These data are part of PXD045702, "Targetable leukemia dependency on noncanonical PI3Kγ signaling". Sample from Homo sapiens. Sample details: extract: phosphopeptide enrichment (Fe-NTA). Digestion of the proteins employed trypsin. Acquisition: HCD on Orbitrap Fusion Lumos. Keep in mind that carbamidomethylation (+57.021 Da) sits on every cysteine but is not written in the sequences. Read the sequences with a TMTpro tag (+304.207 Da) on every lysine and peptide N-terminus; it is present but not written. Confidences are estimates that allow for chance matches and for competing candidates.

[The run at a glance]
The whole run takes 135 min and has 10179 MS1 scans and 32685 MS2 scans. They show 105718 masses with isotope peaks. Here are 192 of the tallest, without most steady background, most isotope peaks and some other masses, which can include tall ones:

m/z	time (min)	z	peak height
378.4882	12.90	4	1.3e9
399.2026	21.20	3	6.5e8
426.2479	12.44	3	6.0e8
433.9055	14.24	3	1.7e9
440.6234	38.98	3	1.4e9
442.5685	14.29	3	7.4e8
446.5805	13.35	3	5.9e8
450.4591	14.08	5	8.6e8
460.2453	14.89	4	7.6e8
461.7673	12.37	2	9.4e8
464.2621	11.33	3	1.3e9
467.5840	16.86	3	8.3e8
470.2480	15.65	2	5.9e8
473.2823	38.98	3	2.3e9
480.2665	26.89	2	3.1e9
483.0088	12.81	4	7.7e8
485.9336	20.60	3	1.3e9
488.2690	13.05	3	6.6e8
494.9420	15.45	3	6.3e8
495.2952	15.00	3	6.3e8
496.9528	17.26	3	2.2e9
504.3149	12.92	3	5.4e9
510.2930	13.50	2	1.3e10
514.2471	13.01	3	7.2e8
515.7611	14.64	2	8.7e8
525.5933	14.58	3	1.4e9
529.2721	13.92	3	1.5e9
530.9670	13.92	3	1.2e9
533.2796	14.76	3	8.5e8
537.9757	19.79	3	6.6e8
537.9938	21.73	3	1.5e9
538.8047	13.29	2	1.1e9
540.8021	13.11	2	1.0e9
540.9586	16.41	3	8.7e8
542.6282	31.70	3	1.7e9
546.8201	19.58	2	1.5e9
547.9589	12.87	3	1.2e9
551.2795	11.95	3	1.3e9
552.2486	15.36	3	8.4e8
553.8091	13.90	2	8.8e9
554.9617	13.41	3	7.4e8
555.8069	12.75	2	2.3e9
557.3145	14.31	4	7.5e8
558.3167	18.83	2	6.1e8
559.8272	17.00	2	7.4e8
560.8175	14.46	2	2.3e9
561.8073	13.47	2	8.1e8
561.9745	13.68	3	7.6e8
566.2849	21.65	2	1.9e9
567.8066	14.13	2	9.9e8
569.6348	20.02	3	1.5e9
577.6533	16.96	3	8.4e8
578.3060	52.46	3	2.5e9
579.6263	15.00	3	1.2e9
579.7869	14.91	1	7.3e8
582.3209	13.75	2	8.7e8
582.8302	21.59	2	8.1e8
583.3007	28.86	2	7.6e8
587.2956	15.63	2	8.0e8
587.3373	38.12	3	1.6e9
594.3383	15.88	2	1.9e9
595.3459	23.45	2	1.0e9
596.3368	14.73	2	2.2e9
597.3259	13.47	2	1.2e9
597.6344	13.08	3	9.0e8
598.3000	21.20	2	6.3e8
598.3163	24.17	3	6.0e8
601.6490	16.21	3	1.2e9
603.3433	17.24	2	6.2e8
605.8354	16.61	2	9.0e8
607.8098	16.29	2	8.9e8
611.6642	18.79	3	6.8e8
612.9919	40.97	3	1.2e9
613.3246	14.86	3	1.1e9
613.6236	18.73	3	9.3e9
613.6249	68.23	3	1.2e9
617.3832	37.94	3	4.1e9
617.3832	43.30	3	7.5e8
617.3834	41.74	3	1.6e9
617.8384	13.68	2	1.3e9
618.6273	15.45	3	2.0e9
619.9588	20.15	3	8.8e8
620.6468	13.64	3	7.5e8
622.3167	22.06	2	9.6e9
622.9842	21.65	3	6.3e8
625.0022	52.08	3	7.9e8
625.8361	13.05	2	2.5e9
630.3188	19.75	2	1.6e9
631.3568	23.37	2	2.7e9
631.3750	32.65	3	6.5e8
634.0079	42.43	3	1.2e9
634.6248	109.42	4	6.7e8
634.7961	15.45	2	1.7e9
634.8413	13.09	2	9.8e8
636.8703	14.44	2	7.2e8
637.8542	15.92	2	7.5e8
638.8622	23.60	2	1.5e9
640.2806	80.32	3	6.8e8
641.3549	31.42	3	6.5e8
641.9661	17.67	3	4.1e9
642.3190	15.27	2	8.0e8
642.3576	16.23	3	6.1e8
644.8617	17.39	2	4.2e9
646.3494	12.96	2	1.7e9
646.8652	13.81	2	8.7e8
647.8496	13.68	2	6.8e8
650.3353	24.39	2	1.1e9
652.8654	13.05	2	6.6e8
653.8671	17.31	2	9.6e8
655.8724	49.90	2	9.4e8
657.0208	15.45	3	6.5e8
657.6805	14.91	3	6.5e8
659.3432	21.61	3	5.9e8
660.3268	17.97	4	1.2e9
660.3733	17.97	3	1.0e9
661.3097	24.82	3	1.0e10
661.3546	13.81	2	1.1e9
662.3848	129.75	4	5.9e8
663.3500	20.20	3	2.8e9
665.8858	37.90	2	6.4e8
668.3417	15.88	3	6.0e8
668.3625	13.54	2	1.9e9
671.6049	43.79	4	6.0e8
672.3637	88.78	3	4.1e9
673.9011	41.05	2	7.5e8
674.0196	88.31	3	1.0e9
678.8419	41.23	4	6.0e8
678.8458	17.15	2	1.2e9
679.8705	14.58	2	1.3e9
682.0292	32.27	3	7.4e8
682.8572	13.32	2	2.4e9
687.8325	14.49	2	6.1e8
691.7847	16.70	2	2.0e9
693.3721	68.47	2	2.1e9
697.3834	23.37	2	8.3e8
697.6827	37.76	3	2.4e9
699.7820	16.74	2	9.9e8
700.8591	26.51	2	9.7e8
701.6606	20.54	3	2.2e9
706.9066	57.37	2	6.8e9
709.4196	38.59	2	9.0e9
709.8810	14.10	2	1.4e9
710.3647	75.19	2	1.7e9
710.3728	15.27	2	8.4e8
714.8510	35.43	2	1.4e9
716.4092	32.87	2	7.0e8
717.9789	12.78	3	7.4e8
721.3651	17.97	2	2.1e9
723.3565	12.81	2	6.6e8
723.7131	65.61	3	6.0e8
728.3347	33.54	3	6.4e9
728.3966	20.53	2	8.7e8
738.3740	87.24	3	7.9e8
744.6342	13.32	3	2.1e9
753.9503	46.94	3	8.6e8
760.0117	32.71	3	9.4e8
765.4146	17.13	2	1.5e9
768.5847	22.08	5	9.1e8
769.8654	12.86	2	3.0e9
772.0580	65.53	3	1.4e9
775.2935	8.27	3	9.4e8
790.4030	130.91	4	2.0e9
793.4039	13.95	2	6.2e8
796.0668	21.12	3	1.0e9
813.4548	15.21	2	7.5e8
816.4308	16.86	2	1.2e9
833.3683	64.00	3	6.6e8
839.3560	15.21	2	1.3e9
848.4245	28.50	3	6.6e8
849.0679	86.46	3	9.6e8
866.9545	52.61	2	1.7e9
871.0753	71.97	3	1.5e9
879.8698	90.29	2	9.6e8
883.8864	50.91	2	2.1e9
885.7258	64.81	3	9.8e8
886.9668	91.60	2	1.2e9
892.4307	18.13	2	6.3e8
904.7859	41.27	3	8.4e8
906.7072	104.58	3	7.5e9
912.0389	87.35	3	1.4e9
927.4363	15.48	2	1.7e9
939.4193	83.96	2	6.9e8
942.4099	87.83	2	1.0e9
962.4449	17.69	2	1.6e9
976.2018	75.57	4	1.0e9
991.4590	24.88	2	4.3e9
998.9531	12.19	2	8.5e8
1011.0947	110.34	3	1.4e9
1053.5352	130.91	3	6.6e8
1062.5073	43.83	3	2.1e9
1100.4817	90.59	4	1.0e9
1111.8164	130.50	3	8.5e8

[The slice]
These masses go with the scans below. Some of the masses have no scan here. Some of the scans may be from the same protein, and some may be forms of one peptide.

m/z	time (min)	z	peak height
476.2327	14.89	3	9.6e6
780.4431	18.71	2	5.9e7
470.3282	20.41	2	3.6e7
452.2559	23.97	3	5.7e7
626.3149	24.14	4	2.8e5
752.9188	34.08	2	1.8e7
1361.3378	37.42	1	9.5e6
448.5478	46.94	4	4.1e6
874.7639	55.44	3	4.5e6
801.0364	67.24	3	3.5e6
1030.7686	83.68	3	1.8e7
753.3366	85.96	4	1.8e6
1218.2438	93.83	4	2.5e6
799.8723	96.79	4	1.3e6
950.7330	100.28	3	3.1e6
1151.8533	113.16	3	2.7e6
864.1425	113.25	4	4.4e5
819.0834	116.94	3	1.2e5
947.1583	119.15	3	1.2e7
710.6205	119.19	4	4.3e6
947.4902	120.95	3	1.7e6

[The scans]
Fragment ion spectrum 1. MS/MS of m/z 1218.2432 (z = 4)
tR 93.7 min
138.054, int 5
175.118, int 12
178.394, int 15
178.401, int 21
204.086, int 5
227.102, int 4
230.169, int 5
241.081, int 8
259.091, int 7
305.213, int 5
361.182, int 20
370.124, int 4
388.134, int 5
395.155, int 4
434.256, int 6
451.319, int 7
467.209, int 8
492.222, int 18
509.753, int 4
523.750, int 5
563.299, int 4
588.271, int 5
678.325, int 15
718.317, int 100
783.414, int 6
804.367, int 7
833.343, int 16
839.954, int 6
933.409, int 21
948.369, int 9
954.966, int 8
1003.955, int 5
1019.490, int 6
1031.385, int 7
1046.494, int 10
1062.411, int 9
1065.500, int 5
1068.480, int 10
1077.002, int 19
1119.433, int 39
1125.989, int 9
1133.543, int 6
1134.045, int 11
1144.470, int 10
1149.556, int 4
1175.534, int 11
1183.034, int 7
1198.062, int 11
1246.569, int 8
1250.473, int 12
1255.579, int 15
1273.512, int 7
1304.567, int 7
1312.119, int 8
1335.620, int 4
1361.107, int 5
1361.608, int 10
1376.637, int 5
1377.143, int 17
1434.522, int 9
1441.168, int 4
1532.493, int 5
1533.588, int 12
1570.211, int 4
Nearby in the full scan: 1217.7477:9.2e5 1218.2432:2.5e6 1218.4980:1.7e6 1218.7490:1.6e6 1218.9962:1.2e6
Assignment: EEDGS[Phospho]EIEADDKEDLEDLEEEEVS[Phospho]DMGNDDPEMGER as its M+2 isotope (0.99)
Source protein: U3 small nucleolar ribonucleoprotein protein MPP10 (MPHOSPH10, O00566)
Annotation: 175.118 y1 +R | 361.182 y3 +GE | 492.222 y4 +M | 718.317 y6 +PE | 833.343 y7 +D | 948.369 y8 +D | 1062.411 y9 +N | 1119.433 y10 +G | 1250.473 y11 +M | 1532.493 y13 +S[Phospho]D | 434.256 b1 +E | 563.299 b2 +E | 678.325 b3 +D | 1031.385 b6 +GS[Phospho]E | 1144.470 b7 +I | 1273.512 b8 +E | 1003.955 b12++ | 1068.480 b13++ +E | 1125.989 b14++ +D | 1304.567 b17++ +LED | 1361.107 b18++ +L | 1434.522 y13-H3PO4 | 1533.588 y14-H3PO4 | 804.367 b5-H3PO4 | 933.409 b6-H3PO4 | 1046.494 b7-H3PO4 | 1175.534 b8-H3PO4 | 1246.569 b9-H3PO4 | 1361.608 b10-H3PO4 | 954.966 b12-H3PO4++ | 1019.490 b13-H3PO4++ | 1077.002 b14-H3PO4++ | 1133.543 b15-H3PO4++ | 1198.062 b16-H3PO4++ | 1255.579 b17-H3PO4++ | 1312.119 b18-H3PO4++ | 1376.637 b19-H3PO4++ | 1441.168 b20-H3PO4++ | 1570.211 b22-H3PO4++ | 227.102 internal PE | 241.081 internal EE-H2O | 259.091 internal EE | 370.124 internal EEE-H2O | 388.134 internal EEE | 305.213 cleaved tag | 1134.045 b15-H3PO4++ isotope | 1377.143 b19-H3PO4++ isotope

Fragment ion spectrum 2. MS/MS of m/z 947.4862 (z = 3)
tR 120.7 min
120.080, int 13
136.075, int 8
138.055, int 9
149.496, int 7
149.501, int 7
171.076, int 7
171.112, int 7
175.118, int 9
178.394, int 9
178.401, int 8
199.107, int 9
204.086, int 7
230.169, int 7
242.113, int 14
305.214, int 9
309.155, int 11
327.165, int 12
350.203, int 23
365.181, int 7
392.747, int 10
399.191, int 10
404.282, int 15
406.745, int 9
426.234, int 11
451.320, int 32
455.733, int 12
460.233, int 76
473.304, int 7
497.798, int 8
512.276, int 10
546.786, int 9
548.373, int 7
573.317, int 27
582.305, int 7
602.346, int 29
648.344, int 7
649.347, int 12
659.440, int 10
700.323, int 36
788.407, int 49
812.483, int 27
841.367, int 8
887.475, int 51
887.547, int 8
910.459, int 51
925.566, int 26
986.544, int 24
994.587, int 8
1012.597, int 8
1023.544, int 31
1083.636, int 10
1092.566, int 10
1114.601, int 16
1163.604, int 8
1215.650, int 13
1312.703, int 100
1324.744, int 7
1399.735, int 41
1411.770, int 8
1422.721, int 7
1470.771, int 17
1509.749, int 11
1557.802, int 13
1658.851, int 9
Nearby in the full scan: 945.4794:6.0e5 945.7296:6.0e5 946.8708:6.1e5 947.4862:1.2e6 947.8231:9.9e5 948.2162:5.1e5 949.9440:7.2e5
Assignment: VS[Phospho]EPLLSATSASPTQVVSQLPMGR as its M+1 isotope (0.90)
Source protein: Myocardin-related transcription factor A (MRTFA, Q969V6)
Annotation: 175.118 y1 +R | 460.233 y4 +PMG | 573.317 y5 +L | 788.407 y7 +SQ | 887.475 y8 +V | 986.544 y9 +V | 1114.601 y10 +Q | 1215.650 y11 +T | 1312.703 y12 +P | 1399.735 y13 +S | 1470.771 y14 +A | 1557.802 y15 +S | 1658.851 y16 +T | 404.282 b1 +V | 700.323 b3 +S[Phospho]E | 910.459 b5 +PL | 1023.544 b6 +L | 648.344 y12-NH3++ | 473.304 b2-H3PO4 | 602.346 b3-H3PO4 | 812.483 b5-H3PO4 | 925.566 b6-H3PO4 | 1012.597 b7-H3PO4 | 1092.566 b7-H2O | 1083.636 b8-H3PO4 | 1163.604 b8-H2O | 1422.721 b11-H2O | 1509.749 b12-H2O | 171.112 internal PT-CO | 199.107 internal PT | 309.155 internal PTQ-H2O | 327.165 internal PTQ | 426.234 internal PTQV | 305.214 cleaved tag

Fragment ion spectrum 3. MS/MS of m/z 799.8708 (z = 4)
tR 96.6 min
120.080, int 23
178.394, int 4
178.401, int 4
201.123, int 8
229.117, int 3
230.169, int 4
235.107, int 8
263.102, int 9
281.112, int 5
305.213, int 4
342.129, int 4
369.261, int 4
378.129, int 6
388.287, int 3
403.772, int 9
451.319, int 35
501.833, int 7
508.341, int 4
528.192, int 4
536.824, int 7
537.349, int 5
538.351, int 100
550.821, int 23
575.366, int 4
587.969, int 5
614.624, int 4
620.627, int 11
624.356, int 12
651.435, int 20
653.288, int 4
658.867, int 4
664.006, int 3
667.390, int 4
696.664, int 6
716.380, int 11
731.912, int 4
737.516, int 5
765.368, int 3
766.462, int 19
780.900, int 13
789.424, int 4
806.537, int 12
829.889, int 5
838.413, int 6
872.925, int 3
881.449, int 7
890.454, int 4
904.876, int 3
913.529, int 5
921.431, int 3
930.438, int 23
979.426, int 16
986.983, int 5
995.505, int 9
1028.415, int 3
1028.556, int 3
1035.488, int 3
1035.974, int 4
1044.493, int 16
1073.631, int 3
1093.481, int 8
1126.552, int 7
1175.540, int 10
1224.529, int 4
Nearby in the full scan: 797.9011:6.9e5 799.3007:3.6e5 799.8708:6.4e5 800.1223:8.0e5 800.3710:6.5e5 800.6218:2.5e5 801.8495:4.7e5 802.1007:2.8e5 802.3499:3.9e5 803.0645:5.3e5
Assignment: KS[Phospho]PVFS[Phospho]DEDS[Phospho]DLDFDISK (0.99)
Source protein: U3 small nucleolar ribonucleoprotein protein MPP10 (MPHOSPH10, O00566)
Annotation: 451.319 y1 +K | 538.351 y2 +S | 651.435 y3 +I | 766.462 y4 +D | 913.529 y5 +F | 1028.556 y6 +D | 737.516 b1 +K | 369.261 b1++ | 550.821 b4++ +S[Phospho]PV | 624.356 b5++ +F | 765.368 b7++ +S[Phospho]D | 829.889 b8++ +E | 1028.415 b11++ +DS[Phospho]D | 806.537 b2-H3PO4 | 403.772 b2-H3PO4++ | 501.833 b4-H3PO4++ | 575.366 b5-H3PO4++ | 658.867 b6-H3PO4++ | 716.380 b7-H3PO4++ | 780.900 b8-H3PO4++ | 838.413 b9-H3PO4++ | 979.426 b11-H3PO4++ | 1035.974 b12-H3PO4++ | 1093.481 b13-H3PO4++ | 1224.529 b15-H3PO4++ | 201.123 internal IS | 229.117 internal DL | 235.107 internal DF-CO | 263.102 internal DF | 378.129 internal DFD | 120.080 immonium F | 305.213 cleaved tag

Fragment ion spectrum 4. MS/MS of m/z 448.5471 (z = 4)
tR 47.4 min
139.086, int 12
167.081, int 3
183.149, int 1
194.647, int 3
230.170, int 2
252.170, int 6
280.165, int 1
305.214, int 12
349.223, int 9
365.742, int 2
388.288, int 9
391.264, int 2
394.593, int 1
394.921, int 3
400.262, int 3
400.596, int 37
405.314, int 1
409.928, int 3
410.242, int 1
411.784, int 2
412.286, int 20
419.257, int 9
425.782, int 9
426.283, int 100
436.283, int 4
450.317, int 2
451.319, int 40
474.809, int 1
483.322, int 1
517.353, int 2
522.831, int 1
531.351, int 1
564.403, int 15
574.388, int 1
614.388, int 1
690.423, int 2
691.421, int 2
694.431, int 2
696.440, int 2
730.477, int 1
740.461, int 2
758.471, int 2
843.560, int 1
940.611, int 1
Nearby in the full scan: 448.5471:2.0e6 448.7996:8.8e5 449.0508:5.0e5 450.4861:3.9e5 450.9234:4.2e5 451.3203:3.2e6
Assignment: NKPLS[Dehydrated]PIK (0.90)
Source protein: Replication factor C subunit 1 (RFC1, P35251)
Annotation: 451.319 y1 +K | 564.403 y2 +I | 730.477 y4 +S[Dehydrated]P | 365.742 y4++ | 843.560 y5 +L | 940.611 y6 +P | 419.257 b1 +N | 426.283 b2++ +K | 474.809 b3++ +P | 531.351 b4++ +L | 614.388 b6++ +S[Dehydrated]P | 391.264 a1 | 139.086 internal S[Dehydrated]P-CO | 167.081 internal S[Dehydrated]P | 280.165 internal PLS[Dehydrated] | 305.214 cleaved tag

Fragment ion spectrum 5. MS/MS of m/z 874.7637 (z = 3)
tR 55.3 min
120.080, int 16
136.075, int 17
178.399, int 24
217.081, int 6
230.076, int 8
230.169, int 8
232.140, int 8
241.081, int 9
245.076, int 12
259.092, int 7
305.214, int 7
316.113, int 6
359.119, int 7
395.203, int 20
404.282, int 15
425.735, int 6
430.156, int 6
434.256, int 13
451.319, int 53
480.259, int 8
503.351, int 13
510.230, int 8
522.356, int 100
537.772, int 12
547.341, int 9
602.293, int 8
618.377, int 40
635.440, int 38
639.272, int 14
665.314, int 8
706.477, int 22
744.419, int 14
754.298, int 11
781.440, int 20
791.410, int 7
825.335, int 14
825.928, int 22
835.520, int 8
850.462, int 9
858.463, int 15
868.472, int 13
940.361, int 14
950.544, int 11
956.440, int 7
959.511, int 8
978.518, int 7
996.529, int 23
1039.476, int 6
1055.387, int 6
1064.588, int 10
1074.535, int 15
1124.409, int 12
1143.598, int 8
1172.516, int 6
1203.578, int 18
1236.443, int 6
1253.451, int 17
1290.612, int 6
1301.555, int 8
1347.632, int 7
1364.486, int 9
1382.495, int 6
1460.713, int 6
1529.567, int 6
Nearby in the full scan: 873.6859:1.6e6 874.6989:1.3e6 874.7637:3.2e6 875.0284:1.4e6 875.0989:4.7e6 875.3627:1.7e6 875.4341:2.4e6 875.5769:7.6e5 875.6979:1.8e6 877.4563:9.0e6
Assignment: ELS[Phospho]QNTDESGLNDEAIAK (0.99)
Source protein: Replication factor C subunit 1 (RFC1, P35251)
Annotation: 451.319 y1 +K | 522.356 y2 +A | 635.440 y3 +I | 706.477 y4 +A | 835.520 y5 +E | 950.544 y6 +D | 1064.588 y7 +N | 434.256 b1 +E | 547.341 b2 +L | 956.440 b5 +S[Phospho]QN | 1172.516 b7 +TD | 1301.555 b8 +E | 744.419 b4-H3PO4 | 858.463 b5-H3PO4 | 959.511 b6-H3PO4 | 1039.476 b6-H2O | 1074.535 b7-H3PO4 | 1203.578 b8-H3PO4 | 1290.612 b9-H3PO4 | 1347.632 b10-H3PO4 | 1460.713 b11-H3PO4 | 217.081 internal TD | 230.076 internal ND | 245.076 internal DE | 316.113 internal DEA | 359.119 internal NDE | 430.156 internal NDEA | 305.214 cleaved tag

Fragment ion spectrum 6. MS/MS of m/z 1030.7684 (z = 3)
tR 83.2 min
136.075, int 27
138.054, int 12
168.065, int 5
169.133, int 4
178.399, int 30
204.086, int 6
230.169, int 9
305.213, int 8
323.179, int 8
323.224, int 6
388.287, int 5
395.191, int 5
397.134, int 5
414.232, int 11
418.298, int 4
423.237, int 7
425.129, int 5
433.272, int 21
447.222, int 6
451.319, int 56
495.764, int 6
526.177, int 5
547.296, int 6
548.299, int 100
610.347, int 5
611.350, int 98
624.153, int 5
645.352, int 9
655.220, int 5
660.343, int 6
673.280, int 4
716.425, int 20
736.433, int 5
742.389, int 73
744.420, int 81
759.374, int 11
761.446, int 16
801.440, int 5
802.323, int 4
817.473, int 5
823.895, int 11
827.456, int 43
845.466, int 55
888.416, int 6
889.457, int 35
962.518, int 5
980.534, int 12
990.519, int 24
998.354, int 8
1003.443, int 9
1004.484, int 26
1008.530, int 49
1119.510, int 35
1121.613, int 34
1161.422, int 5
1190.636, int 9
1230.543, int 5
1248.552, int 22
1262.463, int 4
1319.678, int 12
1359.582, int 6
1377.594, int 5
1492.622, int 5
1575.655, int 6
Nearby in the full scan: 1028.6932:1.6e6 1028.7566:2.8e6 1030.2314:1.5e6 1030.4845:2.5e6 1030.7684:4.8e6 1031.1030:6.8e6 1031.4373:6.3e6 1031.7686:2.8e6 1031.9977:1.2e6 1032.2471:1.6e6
Assignment: QDPVTYIS[Phospho]ET[Phospho]DEEDDFMCK (0.99)
Source protein: Replication factor C subunit 1 (RFC1, P35251)
Annotation: 451.319 y1 +K | 611.350 y2 +C | 742.389 y3 +M | 889.457 y4 +F | 1004.484 y5 +D | 1119.510 y6 +D | 1248.552 y7 +E | 1377.594 y8 +E | 1492.622 y9 +D | 433.272 b1 +Q | 548.299 b2 +D | 645.352 b3 +P | 744.420 b4 +V | 845.466 b5 +T | 1008.530 b6 +Y | 1121.613 b7 +I | 1230.543 y7-H2O | 1359.582 y8-H2O | 1575.655 y10-H3PO4 | 827.456 b5-H2O | 990.519 b6-H2O | 1190.636 b8-H3PO4 | 1319.678 b9-H3PO4 | 716.425 a4 | 817.473 a5 | 980.534 a6 | 136.075 immonium Y | 305.213 cleaved tag

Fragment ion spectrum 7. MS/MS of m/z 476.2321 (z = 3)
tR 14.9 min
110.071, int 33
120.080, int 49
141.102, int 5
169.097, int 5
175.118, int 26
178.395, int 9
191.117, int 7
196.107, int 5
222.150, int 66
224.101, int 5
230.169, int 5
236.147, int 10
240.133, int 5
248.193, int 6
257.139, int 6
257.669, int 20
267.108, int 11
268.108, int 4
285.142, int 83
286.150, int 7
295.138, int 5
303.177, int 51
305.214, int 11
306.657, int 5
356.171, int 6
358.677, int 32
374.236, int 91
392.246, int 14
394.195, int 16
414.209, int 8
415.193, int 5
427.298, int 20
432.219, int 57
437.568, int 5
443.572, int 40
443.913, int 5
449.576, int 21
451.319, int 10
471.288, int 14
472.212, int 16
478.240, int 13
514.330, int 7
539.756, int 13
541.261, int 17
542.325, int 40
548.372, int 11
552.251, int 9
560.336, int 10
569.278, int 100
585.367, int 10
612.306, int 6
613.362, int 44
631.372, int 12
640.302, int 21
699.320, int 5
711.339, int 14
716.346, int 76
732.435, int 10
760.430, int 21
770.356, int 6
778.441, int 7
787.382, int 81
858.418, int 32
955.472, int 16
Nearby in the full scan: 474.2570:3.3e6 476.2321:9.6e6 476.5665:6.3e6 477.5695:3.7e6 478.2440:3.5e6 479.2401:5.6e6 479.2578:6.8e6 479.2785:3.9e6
Assignment: S[Phospho]PAAFHEQR (0.99)
Source protein: Myocardin-related transcription factor A (MRTFA, Q969V6)
Annotation: 175.118 y1 +R | 303.177 y2 +Q | 432.219 y3 +E | 569.278 y4 +H | 285.142 y4++ | 716.346 y5 +F | 358.677 y5++ | 787.382 y6 +A | 394.195 y6++ | 955.472 y8 +PA | 478.240 y8++ | 472.212 b1 +S[Phospho] | 640.302 b3 +PA | 711.339 b4 +A | 286.150 y2-NH3 | 414.209 y3-H2O | 415.193 y3-NH3 | 552.251 y4-NH3 | 699.320 y5-NH3 | 770.356 y6-NH3 | 471.288 b2-H3PO4 | 542.325 b3-H3PO4 | 613.362 b4-H3PO4 | 760.430 b5-H3PO4 | 612.306 a3 | 443.572 precursor-H3PO4+++ | 141.102 internal PA-CO | 169.097 internal PA | 240.133 internal PAA | 267.108 internal HE | 356.171 internal AFH | 110.071 immonium H | 120.080 immonium F | 305.214 cleaved tag

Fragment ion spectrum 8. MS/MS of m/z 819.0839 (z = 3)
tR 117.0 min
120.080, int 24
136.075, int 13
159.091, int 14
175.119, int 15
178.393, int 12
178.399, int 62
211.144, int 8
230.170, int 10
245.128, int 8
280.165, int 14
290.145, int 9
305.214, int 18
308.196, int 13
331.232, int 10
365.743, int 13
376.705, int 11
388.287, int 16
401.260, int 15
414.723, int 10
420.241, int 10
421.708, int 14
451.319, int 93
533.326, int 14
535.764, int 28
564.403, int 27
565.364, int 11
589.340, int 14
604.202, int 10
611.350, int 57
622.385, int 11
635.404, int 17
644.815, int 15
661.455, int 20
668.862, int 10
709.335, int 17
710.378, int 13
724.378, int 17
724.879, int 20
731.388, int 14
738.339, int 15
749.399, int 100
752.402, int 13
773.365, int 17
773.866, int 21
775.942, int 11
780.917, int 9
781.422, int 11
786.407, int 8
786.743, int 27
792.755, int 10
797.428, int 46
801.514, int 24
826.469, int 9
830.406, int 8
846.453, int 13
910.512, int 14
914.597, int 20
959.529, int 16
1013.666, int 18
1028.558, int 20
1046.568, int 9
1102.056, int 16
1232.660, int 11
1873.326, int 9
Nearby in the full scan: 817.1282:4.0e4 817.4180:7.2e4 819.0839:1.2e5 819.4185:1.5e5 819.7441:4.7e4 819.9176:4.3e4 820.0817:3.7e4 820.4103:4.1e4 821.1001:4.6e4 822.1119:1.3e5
Assignment: VRS[Phospho]DLDFAEQLWCK (0.99)
Source protein: Protein zwilch homolog (ZWILCH, Q9H900)
Annotation: 451.319 y1 +K | 611.350 y2 +C | 797.428 y3 +W | 910.512 y4 +L | 421.708 b4++ | 535.764 b6++ +LD | 644.815 b8++ +FA | 709.335 b9++ +E | 773.365 b10++ +Q | 724.378 b10-H3PO4++ | 780.917 b11-H3PO4++ | 120.080 immonium F | 159.091 immonium W | 305.214 cleaved tag | 724.879 b10-H3PO4++ isotope | 773.866 b10++ isotope | 781.422 b11-H3PO4++ isotope

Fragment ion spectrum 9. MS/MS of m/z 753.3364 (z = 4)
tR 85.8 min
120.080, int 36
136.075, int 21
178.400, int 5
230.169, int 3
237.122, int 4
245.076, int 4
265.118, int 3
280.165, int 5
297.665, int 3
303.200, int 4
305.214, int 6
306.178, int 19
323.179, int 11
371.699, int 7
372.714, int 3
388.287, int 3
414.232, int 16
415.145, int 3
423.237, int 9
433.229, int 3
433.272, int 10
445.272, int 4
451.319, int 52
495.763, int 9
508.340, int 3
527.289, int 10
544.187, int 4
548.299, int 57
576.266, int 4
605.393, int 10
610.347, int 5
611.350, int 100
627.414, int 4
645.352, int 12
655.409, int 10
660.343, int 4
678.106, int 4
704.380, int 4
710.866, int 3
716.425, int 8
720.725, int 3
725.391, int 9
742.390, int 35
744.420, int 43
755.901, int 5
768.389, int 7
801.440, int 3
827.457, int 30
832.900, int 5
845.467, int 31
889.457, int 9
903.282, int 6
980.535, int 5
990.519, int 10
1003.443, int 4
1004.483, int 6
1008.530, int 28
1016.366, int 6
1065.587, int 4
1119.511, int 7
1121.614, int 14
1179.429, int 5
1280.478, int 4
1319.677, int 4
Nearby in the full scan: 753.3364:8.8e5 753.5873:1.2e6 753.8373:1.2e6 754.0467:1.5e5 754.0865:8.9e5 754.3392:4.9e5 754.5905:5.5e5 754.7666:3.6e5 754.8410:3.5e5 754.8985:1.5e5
Relative to scan 6, this peptide measures about 79.97 Da lighter. Recurring here: that scan's b6, b7, y1, y2, y3, y4, y5 and y6.
Assignment: QDPVTYIS[Phospho]ETDEEDDFMCK (0.95)
Source protein: Replication factor C subunit 1 (RFC1, P35251)
Annotation: 451.319 y1 +K | 611.350 y2 +C | 306.178 y2++ | 742.390 y3 +M | 371.699 y3++ | 889.457 y4 +F | 1004.483 y5 +D | 1119.511 y6 +D | 433.272 b1 +Q | 548.299 b2 +D | 645.352 b3 +P | 744.420 b4 +V | 845.467 b5 +T | 1008.530 b6 +Y | 1121.614 b7 +I | 297.665 y2-NH3++ | 827.457 b5-H2O | 990.519 b6-H2O | 1319.677 b9-H3PO4 | 716.425 a4 | 980.535 a6 | 237.122 internal TY-CO | 245.076 internal DE | 265.118 internal TY | 120.080 immonium F | 136.075 immonium Y | 305.214 cleaved tag

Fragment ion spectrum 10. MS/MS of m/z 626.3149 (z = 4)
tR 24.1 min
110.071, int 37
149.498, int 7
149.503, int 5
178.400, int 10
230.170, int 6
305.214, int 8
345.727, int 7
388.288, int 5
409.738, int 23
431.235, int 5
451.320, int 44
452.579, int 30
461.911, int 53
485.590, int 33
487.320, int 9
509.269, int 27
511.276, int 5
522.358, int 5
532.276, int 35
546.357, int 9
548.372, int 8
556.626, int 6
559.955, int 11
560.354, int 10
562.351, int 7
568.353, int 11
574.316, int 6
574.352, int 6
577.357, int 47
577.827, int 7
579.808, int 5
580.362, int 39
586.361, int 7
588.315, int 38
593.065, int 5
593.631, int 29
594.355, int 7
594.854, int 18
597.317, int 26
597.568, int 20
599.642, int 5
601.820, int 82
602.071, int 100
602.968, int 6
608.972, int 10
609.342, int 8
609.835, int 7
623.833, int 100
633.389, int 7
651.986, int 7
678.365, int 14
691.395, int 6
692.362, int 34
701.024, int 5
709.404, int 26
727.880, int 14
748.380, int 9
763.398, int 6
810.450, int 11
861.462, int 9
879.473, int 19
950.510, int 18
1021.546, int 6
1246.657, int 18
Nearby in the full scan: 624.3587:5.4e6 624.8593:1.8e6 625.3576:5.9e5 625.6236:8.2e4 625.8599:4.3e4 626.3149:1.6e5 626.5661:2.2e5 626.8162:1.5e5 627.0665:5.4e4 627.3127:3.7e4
Assignment: RELDVEEAHAAS[Phospho]TEEK (0.95); or RELDVEEAHAAST[Phospho]EEK (0.05)
The peaks do not settle the modification site.
Source protein: m7GpppX diphosphatase (DCPS, Q96C86)
Annotation, assuming the first: 451.320 y1 +K | 580.362 y2 +E | 709.404 y3 +E | 810.450 y4 +T | 409.738 b4++ | 588.315 b7++ +VEE | 1246.657 b8 +A | 623.833 b8++ | 692.362 b9++ +H | 461.911 b9+++ | 727.880 b10++ +A | 485.590 b10+++ | 763.398 b11++ +A | 509.269 b11+++ | 562.351 y2-H2O | 691.395 y3-H2O | 879.473 y5-H3PO4 | 950.510 y6-H3PO4 | 1021.546 y7-H3PO4 | 511.276 y7-H3PO4++ | 601.820 precursor-H3PO4++++ | 110.071 immonium H | 305.214 cleaved tag | 602.071 precursor-H3PO4++++ isotope

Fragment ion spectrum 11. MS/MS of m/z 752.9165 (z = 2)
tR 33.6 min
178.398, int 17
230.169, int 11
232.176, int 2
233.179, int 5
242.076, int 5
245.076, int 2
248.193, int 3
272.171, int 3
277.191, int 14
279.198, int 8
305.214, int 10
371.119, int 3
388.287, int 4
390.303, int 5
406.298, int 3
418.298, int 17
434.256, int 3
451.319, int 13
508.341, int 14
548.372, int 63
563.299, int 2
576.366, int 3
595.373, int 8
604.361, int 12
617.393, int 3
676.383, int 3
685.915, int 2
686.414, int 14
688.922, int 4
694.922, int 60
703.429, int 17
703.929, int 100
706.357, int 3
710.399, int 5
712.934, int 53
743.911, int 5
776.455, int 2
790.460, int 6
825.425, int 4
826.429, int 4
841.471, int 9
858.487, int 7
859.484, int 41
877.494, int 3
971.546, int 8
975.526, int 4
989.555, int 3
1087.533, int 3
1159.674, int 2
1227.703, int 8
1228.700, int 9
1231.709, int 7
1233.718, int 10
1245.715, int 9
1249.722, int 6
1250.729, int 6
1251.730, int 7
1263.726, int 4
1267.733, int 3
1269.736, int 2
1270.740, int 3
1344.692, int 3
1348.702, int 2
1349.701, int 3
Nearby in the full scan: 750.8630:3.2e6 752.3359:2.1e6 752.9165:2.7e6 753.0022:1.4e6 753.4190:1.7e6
Assignment: IGEVSS[Phospho]PK (0.99)
Source protein: Replication factor C subunit 1 (RFC1, P35251)
Annotation: 451.319 y1 +K | 548.372 y2 +P | 1087.533 y7 | 418.298 b1 +I | 604.361 b3 +GE | 703.429 b4 +V | 790.460 b5 +S | 617.393 y3-H3PO4 | 989.555 y7-H3PO4 | 859.484 b6-H3PO4 | 390.303 a1 | 576.366 a3 | 703.929 precursor-H3PO4++ | 743.911 precursor-H2O++ | 305.214 cleaved tag

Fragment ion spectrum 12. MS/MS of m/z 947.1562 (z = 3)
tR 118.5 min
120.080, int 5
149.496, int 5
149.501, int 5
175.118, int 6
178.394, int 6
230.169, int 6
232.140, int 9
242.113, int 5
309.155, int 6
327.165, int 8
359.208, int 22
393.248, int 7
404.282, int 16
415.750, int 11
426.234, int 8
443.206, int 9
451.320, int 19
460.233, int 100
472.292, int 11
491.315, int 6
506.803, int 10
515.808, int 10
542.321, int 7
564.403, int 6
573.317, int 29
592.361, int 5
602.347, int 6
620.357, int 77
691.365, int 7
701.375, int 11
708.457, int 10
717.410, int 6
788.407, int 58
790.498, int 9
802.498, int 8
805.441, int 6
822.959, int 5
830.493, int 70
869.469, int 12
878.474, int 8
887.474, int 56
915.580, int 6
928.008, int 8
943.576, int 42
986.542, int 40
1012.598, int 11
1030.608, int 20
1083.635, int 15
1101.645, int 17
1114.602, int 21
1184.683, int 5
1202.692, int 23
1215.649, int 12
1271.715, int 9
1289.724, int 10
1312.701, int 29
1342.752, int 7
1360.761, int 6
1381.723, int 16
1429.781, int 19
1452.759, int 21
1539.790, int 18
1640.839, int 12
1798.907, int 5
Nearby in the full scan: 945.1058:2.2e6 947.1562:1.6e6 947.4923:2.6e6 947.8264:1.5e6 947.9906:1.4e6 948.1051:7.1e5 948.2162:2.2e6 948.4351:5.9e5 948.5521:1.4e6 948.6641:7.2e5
Assignment: VSEPLLSATSAS[Phospho]PTQVVSQLPMGR (0.99)
Source protein: Myocardin-related transcription factor A (MRTFA, Q969V6)
Annotation: 175.118 y1 +R | 232.140 y2 +G | 460.233 y4 +PM | 573.317 y5 +L | 701.375 y6 +Q | 788.407 y7 +S | 887.474 y8 +V | 986.542 y9 +V | 1114.602 y10 +Q | 1215.649 y11 +T | 1312.701 y12 +P | 404.282 b1 +V | 491.315 b2 +S | 620.357 b3 +E | 717.410 b4 +P | 830.493 b5 +L | 943.576 b6 +L | 1030.608 b7 +S | 1101.645 b8 +A | 1202.692 b9 +T | 1289.724 b10 +S | 1360.761 b11 +A | 443.206 y4-NH3 | 869.469 y8-H2O | 1381.723 y13-H3PO4 | 691.365 y13-H3PO4++ | 1452.759 y14-H3PO4 | 1539.790 y15-H3PO4 | 1640.839 y16-H3PO4 | 1798.907 y18-H3PO4 | 602.347 b3-H2O | 1012.598 b7-H2O | 1083.635 b8-H2O | 1184.683 b9-H2O | 1271.715 b10-H2O | 1342.752 b11-H2O | 1429.781 b12-H3PO4 | 592.361 a3 | 802.498 a5 | 915.580 a6 | 309.155 internal PTQ-H2O | 327.165 internal PTQ | 426.234 internal PTQV

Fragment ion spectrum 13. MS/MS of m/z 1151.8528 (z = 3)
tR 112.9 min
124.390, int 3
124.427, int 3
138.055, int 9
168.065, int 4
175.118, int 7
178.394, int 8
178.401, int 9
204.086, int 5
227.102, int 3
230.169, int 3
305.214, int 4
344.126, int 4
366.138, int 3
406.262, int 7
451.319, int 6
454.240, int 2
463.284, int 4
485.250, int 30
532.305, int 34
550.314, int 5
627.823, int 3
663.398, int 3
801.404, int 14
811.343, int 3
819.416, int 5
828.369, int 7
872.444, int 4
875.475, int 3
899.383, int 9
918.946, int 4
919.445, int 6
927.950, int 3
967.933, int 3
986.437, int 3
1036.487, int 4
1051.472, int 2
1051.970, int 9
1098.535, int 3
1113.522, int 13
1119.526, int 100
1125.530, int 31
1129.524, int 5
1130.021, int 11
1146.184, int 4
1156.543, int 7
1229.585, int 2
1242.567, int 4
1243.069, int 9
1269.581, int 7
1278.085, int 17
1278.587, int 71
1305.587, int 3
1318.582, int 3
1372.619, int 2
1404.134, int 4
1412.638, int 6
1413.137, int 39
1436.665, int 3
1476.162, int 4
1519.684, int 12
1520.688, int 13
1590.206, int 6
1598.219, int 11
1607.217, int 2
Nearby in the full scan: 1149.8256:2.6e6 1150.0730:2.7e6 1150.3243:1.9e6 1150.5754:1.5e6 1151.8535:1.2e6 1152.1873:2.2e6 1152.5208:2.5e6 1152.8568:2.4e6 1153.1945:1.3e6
Assignment: TGS[Phospho]PGDAPERPPLCDFSEGLSAPMDFYR (0.99)
Source protein: Pleckstrin homology domain-containing family M member 2 (PLEKHM2, Q8IWE5)
Annotation: 175.118 y1 +R | 485.250 y3 +FY | 828.369 y6 +PMD | 986.437 y8 +SA | 1156.543 y10 +GL | 1372.619 y12 +SE | 1519.684 y13 +F | 1051.472 y18++ | 1129.524 y19++ +R | 1242.567 y21++ +PE | 1412.638 y25++ | 406.262 b1 +T | 463.284 b2 +G | 899.383 b6 | 967.933 b15++ | 1278.085 b21++ | 811.343 y6-NH3 | 1404.134 y25-NH3++ | 532.305 b3-H3PO4 | 801.404 b6-H3PO4 | 872.444 b7-H3PO4 | 1098.535 b9-H3PO4 | 627.823 b10-H3PO4++ | 918.946 b15-H3PO4++ | 1476.162 b25-H2O++ | 1146.184 precursor-NH3+++ | 344.126 internal PMD | 454.240 internal APER | 305.214 cleaved tag | 919.445 b15-H3PO4++ isotope | 1130.021 y19++ isotope | 1243.069 y21++ isotope | 1520.688 y13 isotope

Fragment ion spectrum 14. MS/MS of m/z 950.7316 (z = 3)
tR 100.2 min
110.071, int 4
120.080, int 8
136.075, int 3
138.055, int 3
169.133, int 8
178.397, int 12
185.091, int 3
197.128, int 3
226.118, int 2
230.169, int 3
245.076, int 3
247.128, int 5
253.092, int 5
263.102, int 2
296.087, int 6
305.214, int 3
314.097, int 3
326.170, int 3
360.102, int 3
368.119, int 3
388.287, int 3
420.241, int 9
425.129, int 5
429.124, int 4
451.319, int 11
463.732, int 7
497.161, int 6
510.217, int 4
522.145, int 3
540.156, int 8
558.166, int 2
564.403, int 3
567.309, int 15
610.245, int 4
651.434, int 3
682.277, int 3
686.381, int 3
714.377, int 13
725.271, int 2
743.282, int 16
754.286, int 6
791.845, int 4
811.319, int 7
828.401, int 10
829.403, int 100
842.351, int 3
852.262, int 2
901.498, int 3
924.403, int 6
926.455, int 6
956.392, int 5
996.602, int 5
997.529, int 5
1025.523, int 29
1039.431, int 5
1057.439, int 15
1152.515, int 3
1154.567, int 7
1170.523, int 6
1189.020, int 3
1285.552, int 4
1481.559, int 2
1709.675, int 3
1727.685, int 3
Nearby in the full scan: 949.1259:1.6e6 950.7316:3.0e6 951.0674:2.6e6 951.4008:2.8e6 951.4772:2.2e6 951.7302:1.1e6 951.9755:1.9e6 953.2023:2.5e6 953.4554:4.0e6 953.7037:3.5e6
Assignment: DFFDPVES[Phospho]DEDITNVHDDELD (0.99)
Source protein: U3 small nucleolar ribonucleoprotein protein MPP10 (MPHOSPH10, O00566)
Annotation: 247.128 y2 +LD | 743.282 y6 | 842.351 y7 +V | 956.392 y8 +N | 1057.439 y9 +T | 1170.523 y10 +I | 1285.552 y11 +D | 420.241 b1 +D | 567.309 b2 +F | 714.377 b3 +F | 829.403 b4 +D | 926.455 b5 +P | 1025.523 b6 +V | 1154.567 b7 +E | 725.271 y6-H2O | 1039.431 y9-H2O | 1152.515 y10-H2O | 1727.685 y15-H3PO4 | 1189.020 b18-H3PO4++ | 686.381 a3 | 997.529 a6 | 169.133 internal PV-CO | 197.128 internal PV | 245.076 internal DE | 253.092 internal HD | 263.102 internal FD | 326.170 internal PVE | 360.102 internal DED | 368.119 internal HDD | 497.161 internal HDDE | 110.071 immonium H | 120.080 immonium F | 305.214 cleaved tag

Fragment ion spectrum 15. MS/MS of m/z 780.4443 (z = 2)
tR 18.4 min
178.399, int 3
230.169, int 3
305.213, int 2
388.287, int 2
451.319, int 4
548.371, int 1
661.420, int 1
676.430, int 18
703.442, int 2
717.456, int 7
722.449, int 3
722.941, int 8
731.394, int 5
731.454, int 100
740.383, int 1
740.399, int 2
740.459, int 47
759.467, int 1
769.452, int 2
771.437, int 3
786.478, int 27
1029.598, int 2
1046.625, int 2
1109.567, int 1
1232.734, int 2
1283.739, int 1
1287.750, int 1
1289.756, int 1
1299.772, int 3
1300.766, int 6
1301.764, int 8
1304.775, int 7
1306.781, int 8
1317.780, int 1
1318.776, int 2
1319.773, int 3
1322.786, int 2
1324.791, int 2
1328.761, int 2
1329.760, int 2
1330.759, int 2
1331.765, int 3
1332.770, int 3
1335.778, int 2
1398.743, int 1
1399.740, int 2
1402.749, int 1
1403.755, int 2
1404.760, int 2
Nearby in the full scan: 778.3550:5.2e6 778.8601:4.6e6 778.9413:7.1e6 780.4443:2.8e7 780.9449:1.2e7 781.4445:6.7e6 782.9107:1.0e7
Assignment: LERT[Phospho]PQK (0.90)
Source protein: Replication factor C subunit 1 (RFC1, P35251)
Annotation: 451.319 y1 +K | 676.430 y3 +PQ | 703.442 b3 +LER | 1109.567 b6 +T[Phospho]PQ | 759.467 y4-H3PO4 | 786.478 b4-H3PO4 | 731.454 precursor-H3PO4++ | 771.437 precursor-H2O++ | 305.213 cleaved tag

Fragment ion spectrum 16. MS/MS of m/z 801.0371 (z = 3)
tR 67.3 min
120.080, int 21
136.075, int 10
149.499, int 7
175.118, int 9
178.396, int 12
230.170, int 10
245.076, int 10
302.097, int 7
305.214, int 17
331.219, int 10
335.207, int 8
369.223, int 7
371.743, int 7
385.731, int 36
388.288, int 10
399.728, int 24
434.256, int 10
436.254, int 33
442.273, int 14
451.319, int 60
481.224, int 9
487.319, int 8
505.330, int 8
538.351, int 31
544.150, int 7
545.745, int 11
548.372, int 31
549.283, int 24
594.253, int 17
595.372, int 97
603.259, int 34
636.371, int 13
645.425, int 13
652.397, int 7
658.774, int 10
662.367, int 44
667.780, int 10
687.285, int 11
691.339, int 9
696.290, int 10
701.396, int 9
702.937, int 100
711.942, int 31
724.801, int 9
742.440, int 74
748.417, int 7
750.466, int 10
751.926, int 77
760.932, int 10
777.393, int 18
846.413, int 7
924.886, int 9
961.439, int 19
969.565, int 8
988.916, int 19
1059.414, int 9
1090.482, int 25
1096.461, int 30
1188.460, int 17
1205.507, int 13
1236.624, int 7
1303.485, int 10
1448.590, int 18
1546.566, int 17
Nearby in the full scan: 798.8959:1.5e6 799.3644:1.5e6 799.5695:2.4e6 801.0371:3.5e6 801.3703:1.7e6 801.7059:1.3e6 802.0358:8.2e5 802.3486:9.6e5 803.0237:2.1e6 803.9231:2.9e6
Assignment: EDIDS[Phospho]DEDEGGLFGSK (0.99)
Source protein: U3 small nucleolar ribonucleoprotein protein MPP10 (MPHOSPH10, O00566)
Annotation: 451.319 y1 +K | 538.351 y2 +S | 595.372 y3 +G | 742.440 y4 +F | 969.565 y7 +GGL | 434.256 b1 +E | 549.283 b2 +D | 662.367 b3 +I | 777.393 b4 +D | 1059.414 b6 +S[Phospho]D | 1188.460 b7 +E | 1303.485 b8 +D | 1546.566 b11 +EGG | 846.413 b5-H3PO4 | 961.439 b6-H3PO4 | 1090.482 b7-H3PO4 | 1205.507 b8-H3PO4 | 1448.590 b11-H3PO4 | 245.076 internal DE | 302.097 internal DEG | 120.080 immonium F | 305.214 cleaved tag

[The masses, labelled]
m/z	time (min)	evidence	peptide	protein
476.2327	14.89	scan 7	S[Phospho]PAAFHEQR	MRTFA
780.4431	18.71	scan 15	LERT[Phospho]PQK	RFC1
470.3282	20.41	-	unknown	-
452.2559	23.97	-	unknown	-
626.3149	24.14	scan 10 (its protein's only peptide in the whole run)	RELDVEEAHAAS[Phospho]TEEK (site uncertain)	DCPS (rests on one peptide)
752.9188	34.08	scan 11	IGEVSS[Phospho]PK	RFC1
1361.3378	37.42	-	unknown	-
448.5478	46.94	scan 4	NKPLS[Dehydrated]PIK	RFC1
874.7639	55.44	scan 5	ELS[Phospho]QNTDESGLNDEAIAK	RFC1
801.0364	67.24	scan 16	EDIDS[Phospho]DEDEGGLFGSK	MPHOSPH10
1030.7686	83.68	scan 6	QDPVTYIS[Phospho]ET[Phospho]DEEDDFMCK	RFC1
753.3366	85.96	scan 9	QDPVTYIS[Phospho]ETDEEDDFMCK	RFC1
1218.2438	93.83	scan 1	EEDGS[Phospho]EIEADDKEDLEDLEEEEVS[Phospho]DMGNDDPEMGER as its M+2 isotope	MPHOSPH10
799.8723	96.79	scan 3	KS[Phospho]PVFS[Phospho]DEDS[Phospho]DLDFDISK	MPHOSPH10
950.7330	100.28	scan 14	DFFDPVES[Phospho]DEDITNVHDDELD	MPHOSPH10
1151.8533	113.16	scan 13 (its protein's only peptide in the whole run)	TGS[Phospho]PGDAPERPPLCDFSEGLSAPMDFYR	PLEKHM2 (rests on one peptide)
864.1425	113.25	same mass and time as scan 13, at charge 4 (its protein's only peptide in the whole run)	TGS[Phospho]PGDAPERPPLCDFSEGLSAPMDFYR	PLEKHM2 (rests on one peptide)
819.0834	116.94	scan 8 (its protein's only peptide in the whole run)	VRS[Phospho]DLDFAEQLWCK	ZWILCH (rests on one peptide)
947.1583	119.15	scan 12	VSEPLLSATSAS[Phospho]PTQVVSQLPMGR	MRTFA
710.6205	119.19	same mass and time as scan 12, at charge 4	VSEPLLSATSAS[Phospho]PTQVVSQLPMGR	MRTFA
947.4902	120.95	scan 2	VS[Phospho]EPLLSATSASPTQVVSQLPMGR as its M+1 isotope	MRTFA

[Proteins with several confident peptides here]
- Scans 1, 3, 14 and 16: 4 peptides of U3 small nucleolar ribonucleoprotein protein MPP10 (MPHOSPH10, O00566). These scans cover residues 116-151, 162-179, 238-253 and 268-288 of its 681 residues.
- Scans 2, 7 and 12: 2 peptides of Myocardin-related transcription factor A (MRTFA, Q969V6). These scans cover residues 6-14 and 145-168 of its 931 residues.
- Scans 4, 5, 6, 9, 11 and 15: 5 peptides of Replication factor C subunit 1 (RFC1, P35251). These scans cover residues 101-119, 152-159, 188-205, 307-314 and 503-509 of its 1148 residues.